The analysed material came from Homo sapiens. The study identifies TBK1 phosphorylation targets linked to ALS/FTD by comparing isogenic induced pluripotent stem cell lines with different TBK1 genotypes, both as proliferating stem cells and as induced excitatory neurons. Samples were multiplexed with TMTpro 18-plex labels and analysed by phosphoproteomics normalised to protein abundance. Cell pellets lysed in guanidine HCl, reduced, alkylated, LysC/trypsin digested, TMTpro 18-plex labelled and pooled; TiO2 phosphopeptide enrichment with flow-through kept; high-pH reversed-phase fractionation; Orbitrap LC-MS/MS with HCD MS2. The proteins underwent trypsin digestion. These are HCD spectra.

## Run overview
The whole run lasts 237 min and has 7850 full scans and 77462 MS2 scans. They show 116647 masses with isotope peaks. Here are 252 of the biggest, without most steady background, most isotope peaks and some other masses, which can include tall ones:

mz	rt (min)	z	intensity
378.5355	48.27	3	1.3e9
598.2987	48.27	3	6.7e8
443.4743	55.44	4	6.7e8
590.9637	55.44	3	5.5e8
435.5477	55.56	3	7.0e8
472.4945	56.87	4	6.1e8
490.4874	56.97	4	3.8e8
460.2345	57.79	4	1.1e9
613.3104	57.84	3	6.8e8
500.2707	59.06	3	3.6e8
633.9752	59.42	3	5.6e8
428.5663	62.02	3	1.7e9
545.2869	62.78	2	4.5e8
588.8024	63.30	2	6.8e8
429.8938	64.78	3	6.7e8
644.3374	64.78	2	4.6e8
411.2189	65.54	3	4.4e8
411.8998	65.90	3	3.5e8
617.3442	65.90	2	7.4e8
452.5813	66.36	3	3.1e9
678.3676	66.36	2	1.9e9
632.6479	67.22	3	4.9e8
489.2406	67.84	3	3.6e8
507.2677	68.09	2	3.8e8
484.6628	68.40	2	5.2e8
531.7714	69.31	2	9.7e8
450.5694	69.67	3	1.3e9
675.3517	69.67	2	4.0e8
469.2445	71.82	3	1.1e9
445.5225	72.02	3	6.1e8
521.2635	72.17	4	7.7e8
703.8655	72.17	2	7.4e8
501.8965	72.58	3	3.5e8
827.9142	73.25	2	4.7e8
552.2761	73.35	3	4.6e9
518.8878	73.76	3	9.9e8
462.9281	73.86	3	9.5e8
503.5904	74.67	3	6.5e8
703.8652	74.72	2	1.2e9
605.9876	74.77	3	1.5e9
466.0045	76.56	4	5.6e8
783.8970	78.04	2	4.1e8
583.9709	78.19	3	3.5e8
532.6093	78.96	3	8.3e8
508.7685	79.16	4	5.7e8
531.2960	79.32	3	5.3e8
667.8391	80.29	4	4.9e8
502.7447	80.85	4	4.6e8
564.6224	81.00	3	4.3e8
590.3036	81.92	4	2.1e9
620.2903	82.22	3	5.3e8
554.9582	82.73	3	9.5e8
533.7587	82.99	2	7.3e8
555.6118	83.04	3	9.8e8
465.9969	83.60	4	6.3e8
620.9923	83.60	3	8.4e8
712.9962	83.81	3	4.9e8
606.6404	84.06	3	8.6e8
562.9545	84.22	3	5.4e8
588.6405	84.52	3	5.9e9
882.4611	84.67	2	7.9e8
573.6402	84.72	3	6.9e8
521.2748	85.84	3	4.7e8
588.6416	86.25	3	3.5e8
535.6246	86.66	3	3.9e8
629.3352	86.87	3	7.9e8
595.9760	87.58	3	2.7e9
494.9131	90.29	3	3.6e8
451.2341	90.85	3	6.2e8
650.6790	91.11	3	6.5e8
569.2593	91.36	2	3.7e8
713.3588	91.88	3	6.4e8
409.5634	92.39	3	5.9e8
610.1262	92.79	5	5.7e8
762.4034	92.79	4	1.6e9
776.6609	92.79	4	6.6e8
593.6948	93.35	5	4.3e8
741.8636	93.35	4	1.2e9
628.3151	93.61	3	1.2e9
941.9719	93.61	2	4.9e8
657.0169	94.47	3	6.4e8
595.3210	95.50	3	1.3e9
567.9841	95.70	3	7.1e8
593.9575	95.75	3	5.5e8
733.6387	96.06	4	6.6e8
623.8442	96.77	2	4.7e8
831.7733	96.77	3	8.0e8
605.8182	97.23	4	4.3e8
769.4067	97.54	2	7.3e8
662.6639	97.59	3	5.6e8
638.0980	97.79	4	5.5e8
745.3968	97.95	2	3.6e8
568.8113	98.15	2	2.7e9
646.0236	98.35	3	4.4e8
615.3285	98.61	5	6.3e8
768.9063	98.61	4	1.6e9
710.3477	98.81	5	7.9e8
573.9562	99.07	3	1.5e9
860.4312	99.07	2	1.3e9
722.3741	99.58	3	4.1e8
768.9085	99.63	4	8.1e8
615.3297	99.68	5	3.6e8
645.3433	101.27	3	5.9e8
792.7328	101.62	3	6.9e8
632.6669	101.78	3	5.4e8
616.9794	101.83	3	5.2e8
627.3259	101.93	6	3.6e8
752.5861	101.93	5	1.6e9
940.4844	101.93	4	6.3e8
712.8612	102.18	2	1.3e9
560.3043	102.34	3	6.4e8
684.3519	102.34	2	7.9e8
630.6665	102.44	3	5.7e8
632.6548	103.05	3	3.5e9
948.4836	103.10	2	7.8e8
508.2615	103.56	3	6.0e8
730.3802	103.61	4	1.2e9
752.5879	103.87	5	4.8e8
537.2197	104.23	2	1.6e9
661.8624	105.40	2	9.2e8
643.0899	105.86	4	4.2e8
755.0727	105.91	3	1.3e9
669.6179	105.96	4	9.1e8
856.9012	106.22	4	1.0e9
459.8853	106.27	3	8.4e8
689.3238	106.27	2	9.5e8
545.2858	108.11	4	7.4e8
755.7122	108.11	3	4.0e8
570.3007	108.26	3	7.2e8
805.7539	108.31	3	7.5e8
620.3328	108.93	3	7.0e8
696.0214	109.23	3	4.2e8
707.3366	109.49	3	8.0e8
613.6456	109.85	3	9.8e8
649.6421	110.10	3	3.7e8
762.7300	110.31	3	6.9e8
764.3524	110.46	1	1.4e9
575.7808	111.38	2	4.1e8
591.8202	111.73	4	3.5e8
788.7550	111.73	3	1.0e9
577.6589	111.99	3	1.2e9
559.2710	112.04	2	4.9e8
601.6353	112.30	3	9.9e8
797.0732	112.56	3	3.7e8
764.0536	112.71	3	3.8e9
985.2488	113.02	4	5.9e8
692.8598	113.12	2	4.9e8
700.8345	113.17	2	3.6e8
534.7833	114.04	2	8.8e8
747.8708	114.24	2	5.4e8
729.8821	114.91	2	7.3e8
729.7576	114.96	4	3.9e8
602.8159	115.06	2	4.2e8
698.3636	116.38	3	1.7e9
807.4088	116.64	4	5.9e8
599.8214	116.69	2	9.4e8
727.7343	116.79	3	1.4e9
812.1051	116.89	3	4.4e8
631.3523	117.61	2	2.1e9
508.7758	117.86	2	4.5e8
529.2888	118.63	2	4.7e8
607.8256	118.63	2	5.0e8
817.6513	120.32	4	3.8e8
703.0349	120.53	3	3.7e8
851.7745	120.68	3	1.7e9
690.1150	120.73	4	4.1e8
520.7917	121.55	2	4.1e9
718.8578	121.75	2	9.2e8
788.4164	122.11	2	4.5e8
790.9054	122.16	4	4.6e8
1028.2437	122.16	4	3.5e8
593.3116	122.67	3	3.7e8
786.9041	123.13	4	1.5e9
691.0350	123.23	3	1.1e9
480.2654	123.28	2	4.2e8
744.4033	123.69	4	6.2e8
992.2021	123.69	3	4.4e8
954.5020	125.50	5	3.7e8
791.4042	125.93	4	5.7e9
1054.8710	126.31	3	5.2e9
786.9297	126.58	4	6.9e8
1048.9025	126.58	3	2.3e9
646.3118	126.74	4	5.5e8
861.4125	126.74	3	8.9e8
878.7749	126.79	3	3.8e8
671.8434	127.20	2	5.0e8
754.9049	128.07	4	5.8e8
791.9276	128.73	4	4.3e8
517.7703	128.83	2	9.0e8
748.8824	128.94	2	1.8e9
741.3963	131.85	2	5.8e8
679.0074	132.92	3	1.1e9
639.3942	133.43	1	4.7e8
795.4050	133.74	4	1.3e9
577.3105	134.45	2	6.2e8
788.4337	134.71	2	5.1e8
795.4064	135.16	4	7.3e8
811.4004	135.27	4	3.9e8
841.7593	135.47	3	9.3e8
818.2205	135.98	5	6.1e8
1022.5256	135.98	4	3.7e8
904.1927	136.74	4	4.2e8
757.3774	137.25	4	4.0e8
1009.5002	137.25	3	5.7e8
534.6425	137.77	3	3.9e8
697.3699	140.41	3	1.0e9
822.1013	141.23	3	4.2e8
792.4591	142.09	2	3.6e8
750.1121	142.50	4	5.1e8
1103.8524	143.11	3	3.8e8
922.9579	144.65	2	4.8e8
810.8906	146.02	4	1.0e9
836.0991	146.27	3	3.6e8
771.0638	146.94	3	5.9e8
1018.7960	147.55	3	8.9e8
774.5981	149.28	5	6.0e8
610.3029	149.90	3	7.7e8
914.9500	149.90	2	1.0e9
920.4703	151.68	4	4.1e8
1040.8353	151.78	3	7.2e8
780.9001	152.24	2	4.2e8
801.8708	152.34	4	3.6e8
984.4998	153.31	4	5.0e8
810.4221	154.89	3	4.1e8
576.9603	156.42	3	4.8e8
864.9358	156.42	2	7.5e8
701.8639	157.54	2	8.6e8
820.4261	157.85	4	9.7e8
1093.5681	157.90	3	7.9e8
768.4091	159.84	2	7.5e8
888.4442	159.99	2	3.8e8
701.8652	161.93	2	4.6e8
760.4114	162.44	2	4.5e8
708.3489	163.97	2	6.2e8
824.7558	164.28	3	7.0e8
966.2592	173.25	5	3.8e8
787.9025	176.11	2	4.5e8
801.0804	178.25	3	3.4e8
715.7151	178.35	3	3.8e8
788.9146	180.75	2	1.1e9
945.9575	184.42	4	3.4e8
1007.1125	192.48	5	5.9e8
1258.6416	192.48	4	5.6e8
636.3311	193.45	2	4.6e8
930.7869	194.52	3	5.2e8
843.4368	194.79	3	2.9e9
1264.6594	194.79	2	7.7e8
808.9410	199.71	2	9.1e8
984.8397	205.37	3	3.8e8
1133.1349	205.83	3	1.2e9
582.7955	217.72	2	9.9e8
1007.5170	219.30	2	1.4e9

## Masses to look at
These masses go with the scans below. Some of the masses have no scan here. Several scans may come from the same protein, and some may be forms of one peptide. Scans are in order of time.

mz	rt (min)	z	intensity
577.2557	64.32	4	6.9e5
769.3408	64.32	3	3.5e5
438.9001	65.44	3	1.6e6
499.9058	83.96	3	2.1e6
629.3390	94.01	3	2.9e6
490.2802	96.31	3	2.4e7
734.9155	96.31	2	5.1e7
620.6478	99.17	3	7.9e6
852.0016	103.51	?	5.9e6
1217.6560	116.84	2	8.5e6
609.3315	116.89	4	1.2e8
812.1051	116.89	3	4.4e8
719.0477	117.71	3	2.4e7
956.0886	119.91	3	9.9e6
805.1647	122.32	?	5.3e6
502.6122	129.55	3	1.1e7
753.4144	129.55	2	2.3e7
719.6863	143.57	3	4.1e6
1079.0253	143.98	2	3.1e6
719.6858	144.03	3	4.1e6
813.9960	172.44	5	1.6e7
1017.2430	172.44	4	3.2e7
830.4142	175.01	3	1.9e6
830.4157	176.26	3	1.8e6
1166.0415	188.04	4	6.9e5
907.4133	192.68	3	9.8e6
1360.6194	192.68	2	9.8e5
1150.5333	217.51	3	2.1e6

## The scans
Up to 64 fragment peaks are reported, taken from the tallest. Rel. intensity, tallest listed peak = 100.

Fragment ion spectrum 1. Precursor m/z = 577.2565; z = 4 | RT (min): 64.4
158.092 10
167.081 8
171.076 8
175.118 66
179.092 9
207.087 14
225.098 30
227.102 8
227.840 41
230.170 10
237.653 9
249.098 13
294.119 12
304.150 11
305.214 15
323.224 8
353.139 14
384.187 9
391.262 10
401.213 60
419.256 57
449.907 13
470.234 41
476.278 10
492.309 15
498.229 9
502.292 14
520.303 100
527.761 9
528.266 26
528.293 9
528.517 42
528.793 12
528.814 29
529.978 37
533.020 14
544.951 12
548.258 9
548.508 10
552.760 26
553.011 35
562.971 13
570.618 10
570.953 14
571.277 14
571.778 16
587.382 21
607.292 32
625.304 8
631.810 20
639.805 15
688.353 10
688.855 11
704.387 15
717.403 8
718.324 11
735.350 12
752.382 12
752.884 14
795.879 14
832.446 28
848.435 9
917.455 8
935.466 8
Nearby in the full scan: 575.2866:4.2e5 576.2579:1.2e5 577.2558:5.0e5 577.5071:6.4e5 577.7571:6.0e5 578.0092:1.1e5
Explained peaks: 158.092 -> y1-NH3 | 175.118 -> y1 | 207.087 -> int(HS-H2O) | 225.098 -> int(HS) | 227.102 -> int(PE) | 304.150 -> y5-H3PO4²⁺ | 305.214 -> tag ion | 353.139 -> y5²⁺ | 384.187 -> y3-NH3 | 391.262 -> a1 | 401.213 -> y3 | 419.256 -> b1 | 470.234 -> y4-H3PO4 | 492.309 -> a2 | 502.292 -> b2-H2O | 520.303 -> b2 | 552.760 -> parent-H3PO4⁴⁺ | 553.011 -> parent-H3PO4⁴⁺+i | 607.292 -> y5-H3PO4 | 631.810 -> b9-H3PO4²⁺ | 688.353 -> b10-H3PO4²⁺ | 688.855 -> b10-H3PO4²⁺+i | 704.387 -> b4 | 735.350 -> y6-H3PO4 | 752.382 -> b11-H3PO4²⁺ | 752.884 -> b11-H3PO4²⁺+i | 832.446 -> b5 | 848.435 -> y7-H3PO4 | 935.466 -> y8-H3PO4
ID: [+304.2071]-NTPSQHS[+79.9663]HSIQHS[+79.9663]PER
Assignment confidence: probable, 85%
Other candidates: [+304.2071]-NTPSQHSHS[+79.9663]IQHS[+79.9663]PER, unlikely, 15%

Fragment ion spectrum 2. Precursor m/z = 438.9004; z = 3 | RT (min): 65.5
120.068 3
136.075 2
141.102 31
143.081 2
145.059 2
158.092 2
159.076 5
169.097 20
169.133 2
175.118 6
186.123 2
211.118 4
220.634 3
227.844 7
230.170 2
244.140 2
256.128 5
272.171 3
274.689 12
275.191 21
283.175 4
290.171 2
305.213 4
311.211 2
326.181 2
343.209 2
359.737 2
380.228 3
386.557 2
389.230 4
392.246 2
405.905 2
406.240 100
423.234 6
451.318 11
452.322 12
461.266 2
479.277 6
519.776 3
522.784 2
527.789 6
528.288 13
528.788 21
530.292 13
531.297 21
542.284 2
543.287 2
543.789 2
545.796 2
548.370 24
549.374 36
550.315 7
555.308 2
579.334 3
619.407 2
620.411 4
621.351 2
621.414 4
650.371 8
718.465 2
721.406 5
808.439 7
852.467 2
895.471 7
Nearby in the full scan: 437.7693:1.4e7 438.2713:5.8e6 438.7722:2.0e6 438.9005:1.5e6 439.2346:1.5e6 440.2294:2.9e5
Explained peaks: 158.092 -> y1-NH3 | 175.118 -> y1 | 220.634 -> y4-H3PO4²⁺ | 244.140 -> y2-H3PO4 | 305.213 -> tag ion | 343.209 -> y3-H3PO4 | 380.228 -> b5-H2O²⁺ | 389.230 -> b5²⁺ | 392.246 -> b1 | 406.240 -> parent-H3PO4³⁺ | 461.266 -> b2-H2O | 479.277 -> b2 | 550.315 -> b3 | 621.351 -> b4
ID: [+304.2071]-SSAARPVS[+79.9663]R
Assignment confidence: probable, 95%

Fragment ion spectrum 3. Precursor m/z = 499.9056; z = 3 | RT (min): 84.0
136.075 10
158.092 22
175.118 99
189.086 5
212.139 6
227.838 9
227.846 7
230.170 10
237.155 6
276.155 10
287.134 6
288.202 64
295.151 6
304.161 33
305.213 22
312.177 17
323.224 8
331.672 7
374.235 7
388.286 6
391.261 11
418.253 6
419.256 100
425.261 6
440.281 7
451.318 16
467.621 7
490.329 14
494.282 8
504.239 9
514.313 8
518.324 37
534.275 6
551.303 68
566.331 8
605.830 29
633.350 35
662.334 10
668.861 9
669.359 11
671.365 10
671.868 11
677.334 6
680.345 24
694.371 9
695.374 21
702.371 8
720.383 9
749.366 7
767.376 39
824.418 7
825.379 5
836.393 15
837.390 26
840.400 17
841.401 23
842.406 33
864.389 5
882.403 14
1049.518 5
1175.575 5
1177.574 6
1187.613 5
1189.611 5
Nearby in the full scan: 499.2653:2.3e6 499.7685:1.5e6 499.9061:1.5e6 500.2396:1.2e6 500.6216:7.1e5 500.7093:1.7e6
Explained peaks: 158.092 -> y1-NH3 | 175.118 -> y1 | 276.155 -> y5-H3PO4²⁺ | 295.151 -> y2-NH3 | 305.213 -> tag ion | 312.177 -> y2 | 391.261 -> a1 | 419.256 -> b1 | 425.261 -> y3 | 490.329 -> a2 | 494.282 -> y4-H3PO4 | 518.324 -> b2 | 551.303 -> y5-H3PO4 | 633.350 -> b3 | 680.345 -> y6-H3PO4 | 702.371 -> b4-H2O | 720.383 -> b4 | 767.376 -> y7-H3PO4 | 882.403 -> y8-H3PO4
ID: [+304.2071]-NVDSEGS[+79.9663]LHR
Assignment confidence: confident, 99%

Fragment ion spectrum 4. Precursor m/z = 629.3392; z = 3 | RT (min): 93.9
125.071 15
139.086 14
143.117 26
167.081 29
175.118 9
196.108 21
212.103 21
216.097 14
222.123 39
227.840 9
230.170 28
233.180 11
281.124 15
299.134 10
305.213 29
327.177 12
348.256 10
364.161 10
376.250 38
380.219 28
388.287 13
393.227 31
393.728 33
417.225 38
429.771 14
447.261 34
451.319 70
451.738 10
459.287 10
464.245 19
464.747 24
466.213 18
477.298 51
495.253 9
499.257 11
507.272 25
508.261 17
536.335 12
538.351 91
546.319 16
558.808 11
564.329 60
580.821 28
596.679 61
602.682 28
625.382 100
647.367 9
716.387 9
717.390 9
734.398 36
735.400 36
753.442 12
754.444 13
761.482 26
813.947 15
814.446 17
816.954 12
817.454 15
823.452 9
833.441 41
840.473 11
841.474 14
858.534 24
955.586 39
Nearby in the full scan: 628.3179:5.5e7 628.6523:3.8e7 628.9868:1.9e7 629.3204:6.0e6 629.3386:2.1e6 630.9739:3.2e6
Explained peaks: 212.103 -> int(PGG) | 305.213 -> tag ion | 417.225 -> b5-H3PO4²⁺ | 429.771 -> y6²⁺ | 451.319 -> y1 | 466.213 -> b5²⁺ | 507.272 -> b2 | 596.679 -> parent-H3PO4³⁺ | 761.482 -> y5 | 833.441 -> b5-H3PO4 | 858.534 -> y6 | 955.586 -> y7
ID: [+304.2071]-SDSRT[+79.9663]PPPGGVK[+304.2071]
Assignment confidence: possible, 45%
Other candidates: [+304.2071]-SDS[+79.9663]RTPPPGGVK[+304.2071], unlikely, 20%

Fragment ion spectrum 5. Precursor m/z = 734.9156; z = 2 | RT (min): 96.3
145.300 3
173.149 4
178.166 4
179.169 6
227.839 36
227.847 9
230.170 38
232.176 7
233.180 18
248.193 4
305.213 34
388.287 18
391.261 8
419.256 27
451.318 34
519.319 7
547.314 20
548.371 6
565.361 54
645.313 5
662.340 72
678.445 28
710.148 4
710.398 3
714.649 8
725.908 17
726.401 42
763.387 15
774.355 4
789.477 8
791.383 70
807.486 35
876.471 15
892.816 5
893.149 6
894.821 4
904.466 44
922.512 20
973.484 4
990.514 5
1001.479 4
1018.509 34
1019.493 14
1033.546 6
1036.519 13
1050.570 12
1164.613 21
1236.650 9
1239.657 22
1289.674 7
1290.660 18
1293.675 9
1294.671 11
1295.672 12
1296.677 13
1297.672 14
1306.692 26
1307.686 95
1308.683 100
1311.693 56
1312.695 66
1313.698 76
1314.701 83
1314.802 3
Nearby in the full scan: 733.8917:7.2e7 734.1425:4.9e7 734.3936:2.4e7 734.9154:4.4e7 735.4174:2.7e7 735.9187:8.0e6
Explained peaks: 305.213 -> tag ion | 391.261 -> a1 | 419.256 -> b1 | 451.318 -> y1 | 519.319 -> a2 | 547.314 -> b2 | 565.361 -> y2 | 645.313 -> b3-NH3 | 662.340 -> b3 | 678.445 -> y3 | 725.908 -> parent-H2O²⁺ | 726.401 -> parent-NH3²⁺ | 763.387 -> a4 | 774.355 -> b4-NH3 | 789.477 -> y4-H2O | 791.383 -> b4 | 807.486 -> y4 | 876.471 -> a5 | 904.466 -> b5 | 922.512 -> y5 | 990.514 -> a6 | 1001.479 -> b6-NH3 | 1018.509 -> b6 | 1033.546 -> y6-NH3 | 1050.570 -> y6
ID: [+304.2071]-NQDEINK[+304.2071]
Assignment confidence: confident, 99%

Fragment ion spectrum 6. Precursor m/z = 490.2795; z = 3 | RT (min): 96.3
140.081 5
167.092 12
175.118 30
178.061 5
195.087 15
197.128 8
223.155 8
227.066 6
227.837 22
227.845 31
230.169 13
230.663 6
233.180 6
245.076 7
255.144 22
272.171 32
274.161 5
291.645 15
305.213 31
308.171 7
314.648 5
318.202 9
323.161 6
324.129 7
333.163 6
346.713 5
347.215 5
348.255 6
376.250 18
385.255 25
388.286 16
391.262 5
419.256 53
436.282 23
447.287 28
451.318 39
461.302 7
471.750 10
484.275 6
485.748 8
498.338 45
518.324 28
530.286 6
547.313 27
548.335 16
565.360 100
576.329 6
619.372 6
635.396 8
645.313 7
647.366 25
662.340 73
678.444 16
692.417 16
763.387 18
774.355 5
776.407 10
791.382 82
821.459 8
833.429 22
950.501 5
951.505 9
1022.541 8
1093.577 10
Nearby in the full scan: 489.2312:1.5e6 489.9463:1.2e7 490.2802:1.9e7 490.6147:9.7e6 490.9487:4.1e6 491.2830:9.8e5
Same neutral mass as scan 5, at another charge and at about the same time. The peaks in common include that scan's b1, b2, b3, b4, y1, y2 and y3.
Explained peaks: 305.213 -> tag ion | 391.262 -> a1 | 419.256 -> b1 | 451.318 -> y1 | 484.275 -> parent-H2O³⁺ | 530.286 -> b2-NH3 | 547.313 -> b2 | 548.335 -> y2-NH3 | 565.360 -> y2 | 645.313 -> b3-NH3 | 662.340 -> b3 | 678.444 -> y3 | 763.387 -> a4 | 774.355 -> b4-NH3 | 791.382 -> b4
ID: [+304.2071]-NQDEINK[+304.2071]
Assignment confidence: confident, 98%
Likely co-fragmented peptide: [+304.2071]-AAAEEGHIIPR (3+, m/z 489.95): 175.118 -> y1 | 272.171 -> y2 | 385.255 -> y3 | 447.287 -> b2 | 498.338 -> y4 | 518.324 -> b3 | 635.396 -> y5 | 647.366 -> b4 | 692.417 -> y6 | 776.407 -> b5 | 821.459 -> y7 | 833.429 -> b6 | 950.501 -> y8

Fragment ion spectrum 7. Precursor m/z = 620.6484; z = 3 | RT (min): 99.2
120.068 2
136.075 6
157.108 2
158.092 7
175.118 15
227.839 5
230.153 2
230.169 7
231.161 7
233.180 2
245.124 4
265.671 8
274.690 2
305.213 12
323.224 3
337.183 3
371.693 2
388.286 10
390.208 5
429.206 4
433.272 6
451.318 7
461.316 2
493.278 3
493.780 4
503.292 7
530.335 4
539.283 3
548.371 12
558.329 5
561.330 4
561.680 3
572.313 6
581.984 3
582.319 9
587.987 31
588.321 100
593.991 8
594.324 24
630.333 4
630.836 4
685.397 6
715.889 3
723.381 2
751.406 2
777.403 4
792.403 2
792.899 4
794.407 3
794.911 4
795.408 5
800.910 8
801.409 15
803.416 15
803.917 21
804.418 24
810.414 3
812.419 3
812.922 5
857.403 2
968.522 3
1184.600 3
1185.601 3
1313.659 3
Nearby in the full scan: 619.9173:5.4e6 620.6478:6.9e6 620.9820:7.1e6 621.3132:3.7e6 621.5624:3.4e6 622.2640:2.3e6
Explained peaks: 157.108 -> y1-H2O | 158.092 -> y1-NH3 | 175.118 -> y1 | 245.124 -> y2-NH3 | 305.213 -> tag ion | 390.208 -> y4 | 433.272 -> b1 | 493.278 -> y10-H3PO4²⁺ | 493.780 -> y10-H3PO4²⁺+i | 503.292 -> y5 | 539.283 -> b7²⁺ | 561.330 -> b2 | 572.313 -> y6-H3PO4 | 587.987 -> parent-H3PO4³⁺ | 630.333 -> b9-H3PO4²⁺ | 630.836 -> b9-H3PO4²⁺+i | 685.397 -> y7-H3PO4 | 777.403 -> b4
ID: [+304.2071]-QQSESGRLS[+79.9663]LGASR
Assignment confidence: confident, 99%

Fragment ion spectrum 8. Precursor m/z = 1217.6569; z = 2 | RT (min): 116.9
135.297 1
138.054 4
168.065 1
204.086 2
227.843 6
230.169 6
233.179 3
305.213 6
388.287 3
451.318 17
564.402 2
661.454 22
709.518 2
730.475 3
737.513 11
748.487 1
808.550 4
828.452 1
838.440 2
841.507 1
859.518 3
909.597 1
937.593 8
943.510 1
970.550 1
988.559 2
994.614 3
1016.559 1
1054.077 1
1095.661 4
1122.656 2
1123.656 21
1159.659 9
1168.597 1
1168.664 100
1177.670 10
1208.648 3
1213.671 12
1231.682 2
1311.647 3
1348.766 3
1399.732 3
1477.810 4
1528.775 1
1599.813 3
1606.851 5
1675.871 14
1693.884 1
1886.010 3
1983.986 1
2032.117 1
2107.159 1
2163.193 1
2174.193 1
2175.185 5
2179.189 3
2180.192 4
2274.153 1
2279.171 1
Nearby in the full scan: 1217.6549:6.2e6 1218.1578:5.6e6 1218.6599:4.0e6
Explained peaks: 305.213 -> tag ion | 451.318 -> y1 | 564.402 -> y2 | 661.454 -> y3 | 709.518 -> a1 | 730.475 -> y4-H3PO4 | 737.513 -> b1 | 808.550 -> b2 | 828.452 -> y4 | 838.440 -> b10-H3PO4²⁺ | 859.518 -> y5-H3PO4 | 909.597 -> a3 | 937.593 -> b3 | 943.510 -> b12-H3PO4²⁺ | 988.559 -> y6-H3PO4 | 994.614 -> b4 | 1095.661 -> a5 | 1123.656 -> b5 | 1168.664 -> parent-H3PO4²⁺ | 1208.648 -> parent-H2O²⁺ | 1213.671 -> y8-H3PO4 | 1311.647 -> y8 | 1348.766 -> b7 | 1399.732 -> y10-H3PO4 | 1477.810 -> b8 | 1528.775 -> y11-H3PO4 | 1599.813 -> y12-H3PO4 | 1606.851 -> b9 | 1675.871 -> b10-H3PO4 | 1886.010 -> b12-H3PO4 | 1983.986 -> b12
ID: [+304.2071]-K[+304.2071]AEGEPQEES[+79.9663]PLK[+304.2071]
Assignment confidence: confident, 99%

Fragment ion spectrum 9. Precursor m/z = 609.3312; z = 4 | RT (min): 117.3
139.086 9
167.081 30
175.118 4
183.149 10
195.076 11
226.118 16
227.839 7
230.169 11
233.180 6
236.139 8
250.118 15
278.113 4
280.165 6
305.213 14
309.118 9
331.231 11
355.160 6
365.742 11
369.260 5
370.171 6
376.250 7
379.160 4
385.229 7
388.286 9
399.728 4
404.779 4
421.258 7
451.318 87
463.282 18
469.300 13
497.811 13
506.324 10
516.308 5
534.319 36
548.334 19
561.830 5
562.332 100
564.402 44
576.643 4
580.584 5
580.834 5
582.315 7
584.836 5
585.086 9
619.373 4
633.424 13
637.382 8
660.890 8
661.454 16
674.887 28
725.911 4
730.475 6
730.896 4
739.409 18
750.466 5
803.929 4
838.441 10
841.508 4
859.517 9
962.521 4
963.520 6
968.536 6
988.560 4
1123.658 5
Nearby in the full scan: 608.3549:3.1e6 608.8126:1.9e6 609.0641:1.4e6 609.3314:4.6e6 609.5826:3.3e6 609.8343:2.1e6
Same neutral mass as scan 8, at another charge and at about the same time. Shared peaks include scan 8's b5, y1, y2 and y3.
Explained peaks: 226.118 -> int(PQ) | 305.213 -> tag ion | 331.231 -> y3²⁺ | 355.160 -> int(EPQ) | 365.742 -> y4-H3PO4²⁺ | 369.260 -> b1²⁺ | 404.779 -> b2²⁺ | 451.318 -> y1 | 469.300 -> b3²⁺ | 497.811 -> b4²⁺ | 562.332 -> b5²⁺ | 564.402 -> y2 | 584.836 -> parent-H3PO4⁴⁺ | 585.086 -> parent-H3PO4⁴⁺+i | 661.454 -> y3 | 674.887 -> b7²⁺ | 730.475 -> y4-H3PO4 | 730.896 -> b8-NH3²⁺ | 739.409 -> b8²⁺ | 803.929 -> b9²⁺ | 838.441 -> b10-H3PO4²⁺ | 859.517 -> y5-H3PO4 | 988.560 -> y6-H3PO4 | 1123.658 -> b5
ID: [+304.2071]-K[+304.2071]AEGEPQEES[+79.9663]PLK[+304.2071]
Assignment confidence: confident, 99%

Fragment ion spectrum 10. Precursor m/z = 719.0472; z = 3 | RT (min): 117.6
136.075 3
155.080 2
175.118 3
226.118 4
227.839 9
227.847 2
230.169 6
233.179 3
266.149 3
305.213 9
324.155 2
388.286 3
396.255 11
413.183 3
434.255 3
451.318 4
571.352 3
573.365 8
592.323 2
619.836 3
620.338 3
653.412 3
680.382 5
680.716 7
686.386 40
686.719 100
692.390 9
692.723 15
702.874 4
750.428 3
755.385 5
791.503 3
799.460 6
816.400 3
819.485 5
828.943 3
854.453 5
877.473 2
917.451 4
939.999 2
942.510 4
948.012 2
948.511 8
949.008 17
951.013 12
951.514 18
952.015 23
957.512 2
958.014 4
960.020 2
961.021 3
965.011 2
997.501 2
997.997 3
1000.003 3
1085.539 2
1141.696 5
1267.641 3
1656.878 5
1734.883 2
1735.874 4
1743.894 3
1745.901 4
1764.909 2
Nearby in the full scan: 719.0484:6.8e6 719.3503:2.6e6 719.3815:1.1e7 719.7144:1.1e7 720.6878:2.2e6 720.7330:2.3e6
Explained peaks: 136.075 -> imm(Y) | 305.213 -> tag ion | 434.255 -> b1 | 451.318 -> y1 | 592.323 -> b3 | 619.836 -> b8²⁺ | 620.338 -> b8²⁺+i | 653.412 -> y3 | 686.386 -> parent-H3PO4³⁺ | 702.874 -> b10-H3PO4²⁺ | 755.385 -> b4 | 819.485 -> y5-H3PO4 | 854.453 -> b5
ID: [+304.2071]-ETGYVVERPS[+79.9663]TTK[+304.2071]
Assignment confidence: confident, 98%

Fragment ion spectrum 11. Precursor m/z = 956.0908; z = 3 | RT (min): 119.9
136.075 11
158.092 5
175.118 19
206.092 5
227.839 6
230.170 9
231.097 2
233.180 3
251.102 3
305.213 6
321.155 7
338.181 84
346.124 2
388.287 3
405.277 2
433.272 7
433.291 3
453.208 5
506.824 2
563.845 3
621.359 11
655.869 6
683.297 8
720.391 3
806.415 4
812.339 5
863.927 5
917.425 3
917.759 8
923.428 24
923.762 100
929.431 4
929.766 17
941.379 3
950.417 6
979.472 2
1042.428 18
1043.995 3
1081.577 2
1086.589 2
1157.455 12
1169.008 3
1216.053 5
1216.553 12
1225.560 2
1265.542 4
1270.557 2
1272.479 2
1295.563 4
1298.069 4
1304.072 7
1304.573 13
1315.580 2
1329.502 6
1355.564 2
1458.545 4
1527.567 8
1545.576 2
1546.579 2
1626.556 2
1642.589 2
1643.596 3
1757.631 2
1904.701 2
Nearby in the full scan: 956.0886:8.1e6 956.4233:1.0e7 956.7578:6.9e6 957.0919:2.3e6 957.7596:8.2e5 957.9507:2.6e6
Explained peaks: 136.075 -> imm(Y) | 158.092 -> y1-NH3 | 175.118 -> y1 | 231.097 -> int(TE) | 305.213 -> tag ion | 321.155 -> y2-NH3 | 338.181 -> y2 | 346.124 -> int(DTE) | 405.277 -> a1 | 433.272 -> b1 | 433.291 -> b2²⁺ | 453.208 -> y3 | 506.824 -> b3²⁺ | 563.845 -> b4²⁺ | 621.359 -> b5²⁺ | 655.869 -> b6-H3PO4²⁺ | 683.297 -> y5 | 720.391 -> b7-H3PO4²⁺ | 806.415 -> b9-H3PO4²⁺ | 812.339 -> y6 | 863.927 -> b10-H3PO4²⁺ | 923.428 -> parent-H3PO4³⁺ | 941.379 -> y7 | 950.417 -> parent-NH3³⁺ | 1042.428 -> y8 | 1157.455 -> y9 | 1216.053 -> b16-H3PO4²⁺ | 1216.553 -> b16-H3PO4²⁺+i | 1272.479 -> y10 | 1329.502 -> y11 | 1458.545 -> y12 | 1527.567 -> y13-H3PO4 | 1642.589 -> y14-H3PO4 | 1643.596 -> y14-H3PO4+i
ID: [+304.2071]-QK[+304.2071]FNDS[+79.9663]EGDDTEETEDYR
Assignment confidence: confident, 99%

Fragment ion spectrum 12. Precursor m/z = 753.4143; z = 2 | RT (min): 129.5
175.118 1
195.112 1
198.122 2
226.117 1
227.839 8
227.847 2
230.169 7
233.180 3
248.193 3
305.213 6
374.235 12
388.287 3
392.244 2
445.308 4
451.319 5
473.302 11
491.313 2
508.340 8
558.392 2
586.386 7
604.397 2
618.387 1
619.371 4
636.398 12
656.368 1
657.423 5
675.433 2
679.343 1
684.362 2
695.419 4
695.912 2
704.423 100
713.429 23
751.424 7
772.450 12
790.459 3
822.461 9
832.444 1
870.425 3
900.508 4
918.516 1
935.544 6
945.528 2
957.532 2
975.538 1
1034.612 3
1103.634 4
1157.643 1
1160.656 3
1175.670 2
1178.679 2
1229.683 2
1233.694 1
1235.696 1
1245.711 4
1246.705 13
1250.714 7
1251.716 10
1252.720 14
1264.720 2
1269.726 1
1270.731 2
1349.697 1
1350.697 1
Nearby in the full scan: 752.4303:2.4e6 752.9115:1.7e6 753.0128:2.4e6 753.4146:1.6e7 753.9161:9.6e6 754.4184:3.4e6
Explained peaks: 305.213 -> tag ion | 451.319 -> y1 | 473.302 -> b2-H3PO4 | 491.313 -> y2-NH3 | 508.340 -> y2 | 586.386 -> b3-H3PO4 | 618.387 -> y3-H2O | 619.371 -> y3-NH3 | 636.398 -> y3 | 656.368 -> a3 | 657.423 -> b4-H3PO4 | 684.362 -> b3 | 704.423 -> parent-H3PO4²⁺ | 751.424 -> y4 | 772.450 -> b5-H3PO4 | 822.461 -> y5 | 870.425 -> b5 | 900.508 -> b6-H3PO4 | 918.516 -> y6-NH3 | 935.544 -> y6 | 957.532 -> b7-H3PO4 | 1034.612 -> y7
ID: [+304.2071]-S[+79.9663]VLADQGK[+304.2071]
Assignment confidence: confident, 99%

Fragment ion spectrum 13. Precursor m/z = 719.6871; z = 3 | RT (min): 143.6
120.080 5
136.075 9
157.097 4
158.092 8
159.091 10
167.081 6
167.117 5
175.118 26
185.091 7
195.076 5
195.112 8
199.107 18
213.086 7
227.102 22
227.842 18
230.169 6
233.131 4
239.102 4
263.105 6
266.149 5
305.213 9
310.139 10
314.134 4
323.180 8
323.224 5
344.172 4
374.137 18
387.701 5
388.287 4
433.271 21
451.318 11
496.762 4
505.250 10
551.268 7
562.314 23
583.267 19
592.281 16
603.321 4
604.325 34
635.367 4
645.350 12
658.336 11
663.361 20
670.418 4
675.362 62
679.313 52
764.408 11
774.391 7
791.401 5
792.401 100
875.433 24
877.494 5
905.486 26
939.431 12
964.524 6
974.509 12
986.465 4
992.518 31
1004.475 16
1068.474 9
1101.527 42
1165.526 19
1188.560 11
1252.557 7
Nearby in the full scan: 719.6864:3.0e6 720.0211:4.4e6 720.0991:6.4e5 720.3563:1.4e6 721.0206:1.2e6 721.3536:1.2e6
Explained peaks: 157.097 -> int(SP-CO) | 158.092 -> y1-NH3 | 159.091 -> imm(W) | 167.081 -> int(SP-H2O) | 175.118 -> y1 | 185.091 -> int(SP) | 199.107 -> int(PE-CO) | 227.102 -> int(PE) | 305.213 -> tag ion | 314.134 -> int(SPE) | 344.172 -> y2-NH3 | 374.137 -> int(PEM[+15.9949]) | 387.701 -> y7-H2O²⁺ | 433.271 -> b1 | 505.250 -> y4 | 551.268 -> y10-CH4SO²⁺ | 562.314 -> b2 | 583.267 -> y10²⁺ | 592.281 -> y5 | 635.367 -> a3 | 645.350 -> b3-H2O | 663.361 -> b3 | 679.313 -> y6 | 764.408 -> a4 | 774.391 -> b4-H2O | 792.401 -> b4 | 875.433 -> y8-CH4SO | 877.494 -> a5 | 905.486 -> b5 | 939.431 -> y8 | 964.524 -> a6 | 974.509 -> b6-H2O | 992.518 -> b6 | 1004.475 -> y9-CH4SO | 1068.474 -> y9 | 1101.527 -> y10-CH4SO | 1165.526 -> y10 | 1188.560 -> y11-CH4SO | 1252.557 -> y11
ID: [+304.2071]-QETELSPEM[+15.9949]ISSGSWR
Assignment confidence: confident, 98%

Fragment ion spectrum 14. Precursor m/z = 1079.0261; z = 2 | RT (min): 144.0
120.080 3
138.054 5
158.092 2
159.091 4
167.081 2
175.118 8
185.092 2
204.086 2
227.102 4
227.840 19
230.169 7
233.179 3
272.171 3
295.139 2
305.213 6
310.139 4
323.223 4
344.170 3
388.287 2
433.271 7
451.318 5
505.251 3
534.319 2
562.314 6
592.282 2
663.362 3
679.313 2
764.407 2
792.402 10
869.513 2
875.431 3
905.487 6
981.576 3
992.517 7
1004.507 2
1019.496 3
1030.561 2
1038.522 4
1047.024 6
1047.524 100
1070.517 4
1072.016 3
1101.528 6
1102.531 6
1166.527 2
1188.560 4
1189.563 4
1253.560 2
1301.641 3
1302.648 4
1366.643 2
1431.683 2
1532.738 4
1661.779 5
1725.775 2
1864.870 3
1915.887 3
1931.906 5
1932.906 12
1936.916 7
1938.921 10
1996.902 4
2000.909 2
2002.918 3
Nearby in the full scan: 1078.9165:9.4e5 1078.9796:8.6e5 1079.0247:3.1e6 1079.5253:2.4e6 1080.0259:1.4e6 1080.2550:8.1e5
Same neutral mass as scan 13, at another charge and at about the same time. Shared peaks include that scan's b3, b4, b5, b6, y1, y4, y5 and y6.
Explained peaks: 158.092 -> y1-NH3 | 159.091 -> imm(W) | 175.118 -> y1 | 305.213 -> tag ion | 344.170 -> y2-NH3 | 433.271 -> b1 | 505.251 -> y4 | 534.319 -> a2 | 562.314 -> b2 | 592.282 -> y5 | 663.362 -> b3 | 679.313 -> y6 | 764.407 -> a4 | 792.402 -> b4 | 875.431 -> y8-CH4SO | 905.487 -> b5 | 992.517 -> b6 | 1047.024 -> parent-CH4SO²⁺ | 1070.517 -> parent-NH3²⁺ | 1101.528 -> y10-CH4SO | 1102.531 -> y10-CH4SO+i | 1188.560 -> y11-CH4SO | 1189.563 -> y11-CH4SO+i | 1301.641 -> y12-CH4SO | 1302.648 -> y12-CH4SO+i
ID: [+304.2071]-QETELSPEM[+15.9949]ISSGSWR
Assignment confidence: confident, 99%

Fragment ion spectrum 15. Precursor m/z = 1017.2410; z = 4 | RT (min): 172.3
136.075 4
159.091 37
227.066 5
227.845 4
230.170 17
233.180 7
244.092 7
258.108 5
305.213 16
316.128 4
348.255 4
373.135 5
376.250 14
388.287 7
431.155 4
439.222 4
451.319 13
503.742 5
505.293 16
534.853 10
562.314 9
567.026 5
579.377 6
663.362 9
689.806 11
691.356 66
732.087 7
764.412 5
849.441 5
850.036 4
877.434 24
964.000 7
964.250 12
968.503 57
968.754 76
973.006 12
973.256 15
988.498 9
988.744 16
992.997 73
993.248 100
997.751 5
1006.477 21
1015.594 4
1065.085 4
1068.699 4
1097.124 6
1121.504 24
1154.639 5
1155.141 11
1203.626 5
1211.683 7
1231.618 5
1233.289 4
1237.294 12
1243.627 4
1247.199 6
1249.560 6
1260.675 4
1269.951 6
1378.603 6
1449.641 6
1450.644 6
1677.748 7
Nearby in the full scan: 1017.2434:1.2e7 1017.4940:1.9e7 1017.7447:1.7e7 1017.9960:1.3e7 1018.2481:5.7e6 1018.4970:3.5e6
Explained peaks: 136.075 -> imm(Y) | 159.091 -> imm(W) | 305.213 -> tag ion | 348.255 -> a1 | 373.135 -> int(EDQ) | 376.250 -> b1 | 431.155 -> int(WED) | 451.319 -> y1 | 505.293 -> b2 | 534.853 -> y4²⁺ | 562.314 -> b3 | 579.377 -> y2 | 663.362 -> a4 | 691.356 -> b4 | 849.441 -> a5 | 850.036 -> y7-H3PO4²⁺ | 877.434 -> b5 | 1006.477 -> b6 | 1068.699 -> y4 | 1121.504 -> b7 | 1203.626 -> y12-H3PO4²⁺ | 1249.560 -> b8 | 1378.603 -> b9 | 1449.641 -> b10 | 1450.644 -> b19-H3PO4²⁺ | 1677.748 -> b12
ID: [+304.2071]-AEGEWEDQEALDYFS[+79.9663]DK[+304.2071]ES[+79.9663]GK[+304.2071]QK[+304.2071]
Assignment confidence: likely, 75%
Other candidates: [+304.2071]-AEGEWEDQEALDY[+79.9663]FSDK[+304.2071]ES[+79.9663]GK[+304.2071]QK[+304.2071], unlikely, 20%

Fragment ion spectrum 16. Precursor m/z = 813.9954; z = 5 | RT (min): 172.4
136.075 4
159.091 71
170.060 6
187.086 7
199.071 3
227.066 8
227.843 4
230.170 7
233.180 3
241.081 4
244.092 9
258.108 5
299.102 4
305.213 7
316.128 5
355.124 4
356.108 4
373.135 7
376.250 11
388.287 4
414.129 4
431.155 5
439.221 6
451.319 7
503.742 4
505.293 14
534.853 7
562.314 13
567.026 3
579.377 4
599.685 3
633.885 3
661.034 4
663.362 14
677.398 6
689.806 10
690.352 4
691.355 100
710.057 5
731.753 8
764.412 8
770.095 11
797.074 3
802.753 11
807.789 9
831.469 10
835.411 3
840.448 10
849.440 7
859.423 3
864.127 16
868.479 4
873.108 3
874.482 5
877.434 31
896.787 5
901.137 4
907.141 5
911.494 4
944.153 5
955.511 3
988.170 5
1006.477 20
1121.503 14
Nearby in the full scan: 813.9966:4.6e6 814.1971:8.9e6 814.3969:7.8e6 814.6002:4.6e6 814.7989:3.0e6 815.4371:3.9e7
Explained peaks: 136.075 -> imm(Y) | 159.091 -> imm(W) | 244.092 -> int(DQ) | 258.108 -> int(QE) | 305.213 -> tag ion | 316.128 -> int(EW) | 355.124 -> int(EDQ-H2O) | 373.135 -> int(EDQ) | 376.250 -> b1 | 431.155 -> int(WED) | 451.319 -> y1 | 505.293 -> b2 | 534.853 -> y4²⁺ | 562.314 -> b3 | 579.377 -> y2 | 599.685 -> y7³⁺ | 633.885 -> y6-H3PO4²⁺ | 663.362 -> a4 | 691.355 -> b4 | 797.074 -> y11³⁺ | 835.411 -> y12³⁺ | 849.440 -> a5 | 859.423 -> b5-H2O | 873.108 -> y13³⁺ | 877.434 -> b5 | 896.787 -> y14³⁺ | 1006.477 -> b6 | 1121.503 -> b7
ID: [+304.2071]-AEGEWEDQEALDYFS[+79.9663]DK[+304.2071]ES[+79.9663]GK[+304.2071]QK[+304.2071]
Assignment confidence: likely, 65%
Other candidates: [+304.2071]-AEGEWEDQEALDY[+79.9663]FSDK[+304.2071]ES[+79.9663]GK[+304.2071]QK[+304.2071], unlikely, 25%; [+304.2071]-AEGEWEDQEALDY[+79.9663]FS[+79.9663]DK[+304.2071]ESGK[+304.2071]QK[+304.2071], unlikely, 5%

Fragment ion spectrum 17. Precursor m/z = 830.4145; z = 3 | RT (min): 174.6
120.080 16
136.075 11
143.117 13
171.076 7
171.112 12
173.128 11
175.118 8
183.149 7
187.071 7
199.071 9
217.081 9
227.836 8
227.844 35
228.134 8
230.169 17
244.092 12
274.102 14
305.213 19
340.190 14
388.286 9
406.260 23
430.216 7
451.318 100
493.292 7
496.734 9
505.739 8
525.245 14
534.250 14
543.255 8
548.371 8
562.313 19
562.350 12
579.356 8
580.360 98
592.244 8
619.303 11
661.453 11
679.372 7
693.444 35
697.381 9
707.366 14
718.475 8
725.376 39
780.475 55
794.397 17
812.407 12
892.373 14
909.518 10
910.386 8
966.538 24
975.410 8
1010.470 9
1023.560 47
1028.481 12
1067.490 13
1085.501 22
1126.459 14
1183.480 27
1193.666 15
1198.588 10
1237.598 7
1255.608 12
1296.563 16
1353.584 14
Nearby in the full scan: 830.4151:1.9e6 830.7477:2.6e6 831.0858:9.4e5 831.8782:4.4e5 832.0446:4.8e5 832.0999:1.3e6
Explained peaks: 136.075 -> imm(Y) | 143.117 -> int(GL-CO) | 171.112 -> int(GL) | 187.071 -> int(GE) | 199.071 -> int(TD-H2O) | 217.081 -> int(TD) | 228.134 -> int(GLG) | 244.092 -> int(GGE) | 274.102 -> int(TDG) | 305.213 -> tag ion | 406.260 -> b1 | 451.318 -> y1 | 493.292 -> b2 | 562.313 -> b3-H3PO4 | 562.350 -> y2-H2O | 580.360 -> y2 | 693.444 -> y3 | 725.376 -> b4-H3PO4 | 780.475 -> y4 | 812.407 -> b5-H3PO4 | 892.373 -> b5-H2O | 909.518 -> y5 | 910.386 -> b5 | 966.538 -> y6 | 1023.560 -> y7 | 1028.481 -> b7-H3PO4 | 1085.501 -> b8-H3PO4 | 1126.459 -> b7 | 1183.480 -> b8 | 1193.666 -> y9 | 1198.588 -> b9-H3PO4 | 1255.608 -> b10-H3PO4 | 1296.563 -> b9 | 1353.584 -> b10
ID: [+304.2071]-TSS[+79.9663]YSTDGLGLGGESLEK[+304.2071]
Assignment confidence: probable, 95%

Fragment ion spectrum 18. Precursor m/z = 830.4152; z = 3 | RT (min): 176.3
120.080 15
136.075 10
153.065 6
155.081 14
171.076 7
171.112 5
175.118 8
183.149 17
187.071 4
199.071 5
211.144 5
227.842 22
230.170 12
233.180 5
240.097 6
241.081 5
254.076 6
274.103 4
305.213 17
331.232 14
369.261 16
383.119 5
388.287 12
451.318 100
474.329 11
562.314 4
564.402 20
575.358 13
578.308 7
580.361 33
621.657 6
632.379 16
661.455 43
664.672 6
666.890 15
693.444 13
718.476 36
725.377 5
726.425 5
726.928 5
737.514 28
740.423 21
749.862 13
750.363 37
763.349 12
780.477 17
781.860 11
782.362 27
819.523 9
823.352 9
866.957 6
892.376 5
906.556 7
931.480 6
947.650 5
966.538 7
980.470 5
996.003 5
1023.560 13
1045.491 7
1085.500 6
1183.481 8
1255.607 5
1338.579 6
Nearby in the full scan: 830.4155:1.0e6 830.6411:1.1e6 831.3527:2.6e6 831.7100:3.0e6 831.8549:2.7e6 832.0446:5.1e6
Same precursor as scan 17, but 2 min later. A modification may sit on another residue here, which would move the fragments between the two sites. The peaks in common include scan 17's b8, y1, y2, y3, y4, y6 and y7.
Explained peaks: 136.075 -> imm(Y) | 274.103 -> int(TDG) | 305.213 -> tag ion | 451.318 -> y1 | 562.314 -> b3-H3PO4 | 580.361 -> y2 | 693.444 -> y3 | 725.377 -> b4-H3PO4 | 780.477 -> y4 | 823.352 -> b4 | 892.376 -> b5-H2O | 966.538 -> y6 | 1023.560 -> y7 | 1085.500 -> b8-H3PO4 | 1183.481 -> b8 | 1255.607 -> b10-H3PO4
ID: [+304.2071]-TS[+79.9663]SYSTDGLGLGGESLEK[+304.2071]
Assignment confidence: possible, 50%
Other candidates: [+304.2071]-TSS[+79.9663]YSTDGLGLGGESLEK[+304.2071], unlikely, 35%; [+304.2071]-T[+79.9663]SSYSTDGLGLGGESLEK[+304.2071], unlikely, 10%

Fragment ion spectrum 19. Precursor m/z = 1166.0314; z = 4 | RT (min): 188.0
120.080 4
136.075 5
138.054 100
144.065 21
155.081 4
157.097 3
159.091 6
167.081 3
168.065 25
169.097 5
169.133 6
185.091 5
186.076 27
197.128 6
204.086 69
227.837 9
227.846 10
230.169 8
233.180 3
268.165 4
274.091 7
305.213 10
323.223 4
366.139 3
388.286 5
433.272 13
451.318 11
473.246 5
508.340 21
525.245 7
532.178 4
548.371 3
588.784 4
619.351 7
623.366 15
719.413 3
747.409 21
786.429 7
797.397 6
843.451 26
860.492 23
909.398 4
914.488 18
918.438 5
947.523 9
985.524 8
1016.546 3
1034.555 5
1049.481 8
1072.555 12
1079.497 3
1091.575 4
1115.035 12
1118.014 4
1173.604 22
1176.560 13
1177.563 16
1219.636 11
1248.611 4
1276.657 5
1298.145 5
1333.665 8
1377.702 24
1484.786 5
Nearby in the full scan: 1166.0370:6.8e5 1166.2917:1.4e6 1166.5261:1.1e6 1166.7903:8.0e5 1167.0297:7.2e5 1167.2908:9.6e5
Explained peaks: 120.080 -> imm(F) | 136.075 -> imm(Y) | 159.091 -> imm(W) | 305.213 -> tag ion | 473.246 -> y4 | 525.245 -> b6²⁺ | 588.784 -> y11²⁺ | 797.397 -> b4 | 909.398 -> y8 | 1049.481 -> b6 | 1176.560 -> y11 | 1177.563 -> y11+i
ID: [+304.2071]-DTFEHDPSESIDEFN[+0.9840]K[+304.2071]S[+79.9663]SATSGDIWPGLSAYDNSPR
Assignment confidence: unlikely, 25%
Other candidates: [+304.2071]-DTFEHDPSESIDEFNK[+304.2071]S[+79.9663]SATSGDIWPGLSAYDNSPR with an M+1 precursor, unlikely, 5%; [+304.2071]-DTFEHDPSESIDEFNK[+304.2071]SS[+79.9663]ATSGDIWPGLSAYDNSPR with an M+1 precursor, unlikely, 5%; [+304.2071]-DTFEHDPSES[+79.9663]IDEFNK[+304.2071]SSATSGDIWPGLSAYDNSPR with an M+1 precursor, unlikely, 5%

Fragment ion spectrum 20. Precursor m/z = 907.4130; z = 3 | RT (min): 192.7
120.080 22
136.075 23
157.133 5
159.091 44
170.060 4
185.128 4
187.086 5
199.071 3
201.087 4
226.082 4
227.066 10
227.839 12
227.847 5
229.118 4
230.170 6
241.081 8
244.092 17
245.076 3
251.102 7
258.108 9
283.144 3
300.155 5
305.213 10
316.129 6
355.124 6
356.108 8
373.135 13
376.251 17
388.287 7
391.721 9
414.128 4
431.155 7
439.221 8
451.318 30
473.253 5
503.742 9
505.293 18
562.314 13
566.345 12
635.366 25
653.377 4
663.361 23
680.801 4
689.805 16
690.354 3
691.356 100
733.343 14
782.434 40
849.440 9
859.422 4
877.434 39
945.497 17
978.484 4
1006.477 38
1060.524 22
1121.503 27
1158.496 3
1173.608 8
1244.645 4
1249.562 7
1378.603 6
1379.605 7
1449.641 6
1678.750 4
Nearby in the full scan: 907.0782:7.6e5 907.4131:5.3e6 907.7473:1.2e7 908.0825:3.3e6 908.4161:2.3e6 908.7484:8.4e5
Explained peaks: 120.080 -> imm(F) | 136.075 -> imm(Y) | 157.133 -> int(AL-CO) | 159.091 -> imm(W) | 185.128 -> int(AL) | 201.087 -> int(EA) | 227.066 -> int(ED-H2O) | 229.118 -> int(LD) | 244.092 -> int(DQ) | 245.076 -> int(ED) | 258.108 -> int(QE) | 300.155 -> int(ALD) | 305.213 -> tag ion | 316.129 -> int(EW) | 355.124 -> int(EDQ-H2O) | 373.135 -> int(EDQ) | 376.251 -> b1 | 391.721 -> y4-H3PO4²⁺ | 431.155 -> int(WED) | 451.318 -> y1 | 473.253 -> y5-H3PO4²⁺ | 505.293 -> b2 | 562.314 -> b3 | 566.345 -> y2 | 635.366 -> y3-H3PO4 | 663.361 -> a4 | 691.356 -> b4 | 733.343 -> y3 | 782.434 -> y4-H3PO4 | 849.440 -> a5 | 859.422 -> b5-H2O | 877.434 -> b5 | 945.497 -> y5-H3PO4 | 978.484 -> a6 | 1006.477 -> b6 | 1060.524 -> y6-H3PO4 | 1121.503 -> b7 | 1158.496 -> y6 | 1173.608 -> y7-H3PO4 | 1244.645 -> y8-H3PO4 | 1249.562 -> b8 | 1378.603 -> b9 | 1379.605 -> b9+i | 1449.641 -> b10
ID: [+304.2071]-AEGEWEDQEALDYFS[+79.9663]DK[+304.2071]
Assignment confidence: confident, 99%

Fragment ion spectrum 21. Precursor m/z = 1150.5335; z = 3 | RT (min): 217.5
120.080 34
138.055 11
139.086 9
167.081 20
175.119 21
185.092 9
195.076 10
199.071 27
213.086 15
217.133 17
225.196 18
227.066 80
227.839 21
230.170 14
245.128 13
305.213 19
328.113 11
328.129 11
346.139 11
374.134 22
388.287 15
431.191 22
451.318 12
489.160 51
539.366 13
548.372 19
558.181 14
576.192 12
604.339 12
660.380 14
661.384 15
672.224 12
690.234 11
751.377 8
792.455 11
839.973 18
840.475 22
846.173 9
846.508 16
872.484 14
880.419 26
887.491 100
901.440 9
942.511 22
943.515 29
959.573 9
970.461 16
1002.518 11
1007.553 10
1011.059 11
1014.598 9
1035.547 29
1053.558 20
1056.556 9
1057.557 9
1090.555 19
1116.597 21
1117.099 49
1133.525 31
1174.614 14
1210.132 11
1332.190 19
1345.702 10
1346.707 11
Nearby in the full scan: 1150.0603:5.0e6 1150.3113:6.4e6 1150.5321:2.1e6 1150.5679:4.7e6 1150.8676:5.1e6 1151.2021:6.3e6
Explained peaks: 120.080 -> imm(F) | 175.119 -> y1 | 227.066 -> b2-H3PO4 | 305.213 -> tag ion | 328.113 -> int(DPD) | 374.134 -> b3-H3PO4 | 431.191 -> int(PFAD) | 489.160 -> b4-H3PO4 | 576.192 -> b5-H3PO4 | 604.339 -> y5 | 690.234 -> b6-H3PO4 | 792.455 -> int(PFK[+304.2071]D) | 839.973 -> y12²⁺ | 840.475 -> y12²⁺+i | 887.491 -> y8 | 1002.518 -> y9 | 1116.597 -> y17²⁺ | 1117.099 -> y17²⁺+i
ID: [+42.0106]-S[+79.9663]DFDSNPFADPDLNNPFK[+304.2071]DPSVTQVTR
Assignment confidence: probable, 90%

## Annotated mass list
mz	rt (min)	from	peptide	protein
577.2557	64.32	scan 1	[+304.2071]-NTPSQHS[+79.9663]HSIQHS[+79.9663]PER (site uncertain)	BCLAF1
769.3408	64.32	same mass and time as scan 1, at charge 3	[+304.2071]-NTPSQHS[+79.9663]HSIQHS[+79.9663]PER (site uncertain)	BCLAF1
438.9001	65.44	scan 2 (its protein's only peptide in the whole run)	[+304.2071]-SSAARPVS[+79.9663]R	IFT74 (rests on one peptide)
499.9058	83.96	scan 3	[+304.2071]-NVDSEGS[+79.9663]LHR	PLEKHH1
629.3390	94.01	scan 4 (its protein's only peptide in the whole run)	[+304.2071]-SDSRT[+79.9663]PPPGGVK[+304.2071] (only a guess)	SCAMP1, if the peptide is right (rests on one peptide)
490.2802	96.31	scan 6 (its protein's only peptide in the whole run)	[+304.2071]-NQDEINK[+304.2071]	TFG (rests on one peptide)
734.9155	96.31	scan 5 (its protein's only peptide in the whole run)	[+304.2071]-NQDEINK[+304.2071]	TFG (rests on one peptide)
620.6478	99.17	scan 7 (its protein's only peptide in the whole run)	[+304.2071]-QQSESGRLS[+79.9663]LGASR	MAP3K7 (rests on one peptide)
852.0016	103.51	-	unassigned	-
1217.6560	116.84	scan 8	[+304.2071]-K[+304.2071]AEGEPQEES[+79.9663]PLK[+304.2071]	BCLAF1
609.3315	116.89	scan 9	[+304.2071]-K[+304.2071]AEGEPQEES[+79.9663]PLK[+304.2071]	BCLAF1
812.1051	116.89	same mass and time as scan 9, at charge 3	[+304.2071]-K[+304.2071]AEGEPQEES[+79.9663]PLK[+304.2071]	BCLAF1
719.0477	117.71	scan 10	[+304.2071]-ETGYVVERPS[+79.9663]TTK[+304.2071]	BCLAF1
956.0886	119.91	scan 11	[+304.2071]-QK[+304.2071]FNDS[+79.9663]EGDDTEETEDYR	BCLAF1
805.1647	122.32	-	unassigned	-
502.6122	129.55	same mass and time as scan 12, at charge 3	[+304.2071]-S[+79.9663]VLADQGK[+304.2071]	BCLAF1
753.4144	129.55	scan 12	[+304.2071]-S[+79.9663]VLADQGK[+304.2071]	BCLAF1
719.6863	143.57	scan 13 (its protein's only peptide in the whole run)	[+304.2071]-QETELSPEM[+15.9949]ISSGSWR	FARSA (rests on one peptide)
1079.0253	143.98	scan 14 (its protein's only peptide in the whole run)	[+304.2071]-QETELSPEM[+15.9949]ISSGSWR	FARSA (rests on one peptide)
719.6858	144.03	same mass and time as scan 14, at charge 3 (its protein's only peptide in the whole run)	[+304.2071]-QETELSPEM[+15.9949]ISSGSWR	FARSA (rests on one peptide)
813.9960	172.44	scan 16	[+304.2071]-AEGEWEDQEALDYFS[+79.9663]DK[+304.2071]ES[+79.9663]GK[+304.2071]QK[+304.2071] (site uncertain)	BCLAF1
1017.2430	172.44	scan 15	[+304.2071]-AEGEWEDQEALDYFS[+79.9663]DK[+304.2071]ES[+79.9663]GK[+304.2071]QK[+304.2071] (site uncertain)	BCLAF1
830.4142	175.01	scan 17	[+304.2071]-TSS[+79.9663]YSTDGLGLGGESLEK[+304.2071]	PLEKHH1
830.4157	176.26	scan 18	[+304.2071]-TS[+79.9663]SYSTDGLGLGGESLEK[+304.2071] (site uncertain)	PLEKHH1
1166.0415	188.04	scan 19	[+304.2071]-DTFEHDPSESIDEFN[+0.9840]K[+304.2071]S[+79.9663]SATSGDIWPGLSAYDNSPR (only a guess)	BCLAF1, if the peptide is right
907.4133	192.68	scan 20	[+304.2071]-AEGEWEDQEALDYFS[+79.9663]DK[+304.2071]	BCLAF1
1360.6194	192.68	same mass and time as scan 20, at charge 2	[+304.2071]-AEGEWEDQEALDYFS[+79.9663]DK[+304.2071]	BCLAF1
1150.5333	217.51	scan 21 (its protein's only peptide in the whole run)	[+42.0106]-S[+79.9663]DFDSNPFADPDLNNPFK[+304.2071]DPSVTQVTR	SCAMP1 (rests on one peptide)

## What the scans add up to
- Scans 1, 8, 9, 10, 11, 12, 15, 16 and 20: 7 peptides of Bcl-2-associated transcription factor 1 (BCLAF1, Q9NYF8). These scans cover residues 168-180, 256-271, 371-409, 414-421 and 463-475 of its 920 residues. Scan 19 may belong here too.
- Scans 3, 17 and 18: 2 peptides of Pleckstrin homology domain-containing family H member 1 (PLEKHH1, Q9ULM0). These scans cover residues 78-87 and 564-581 of its 1364 residues.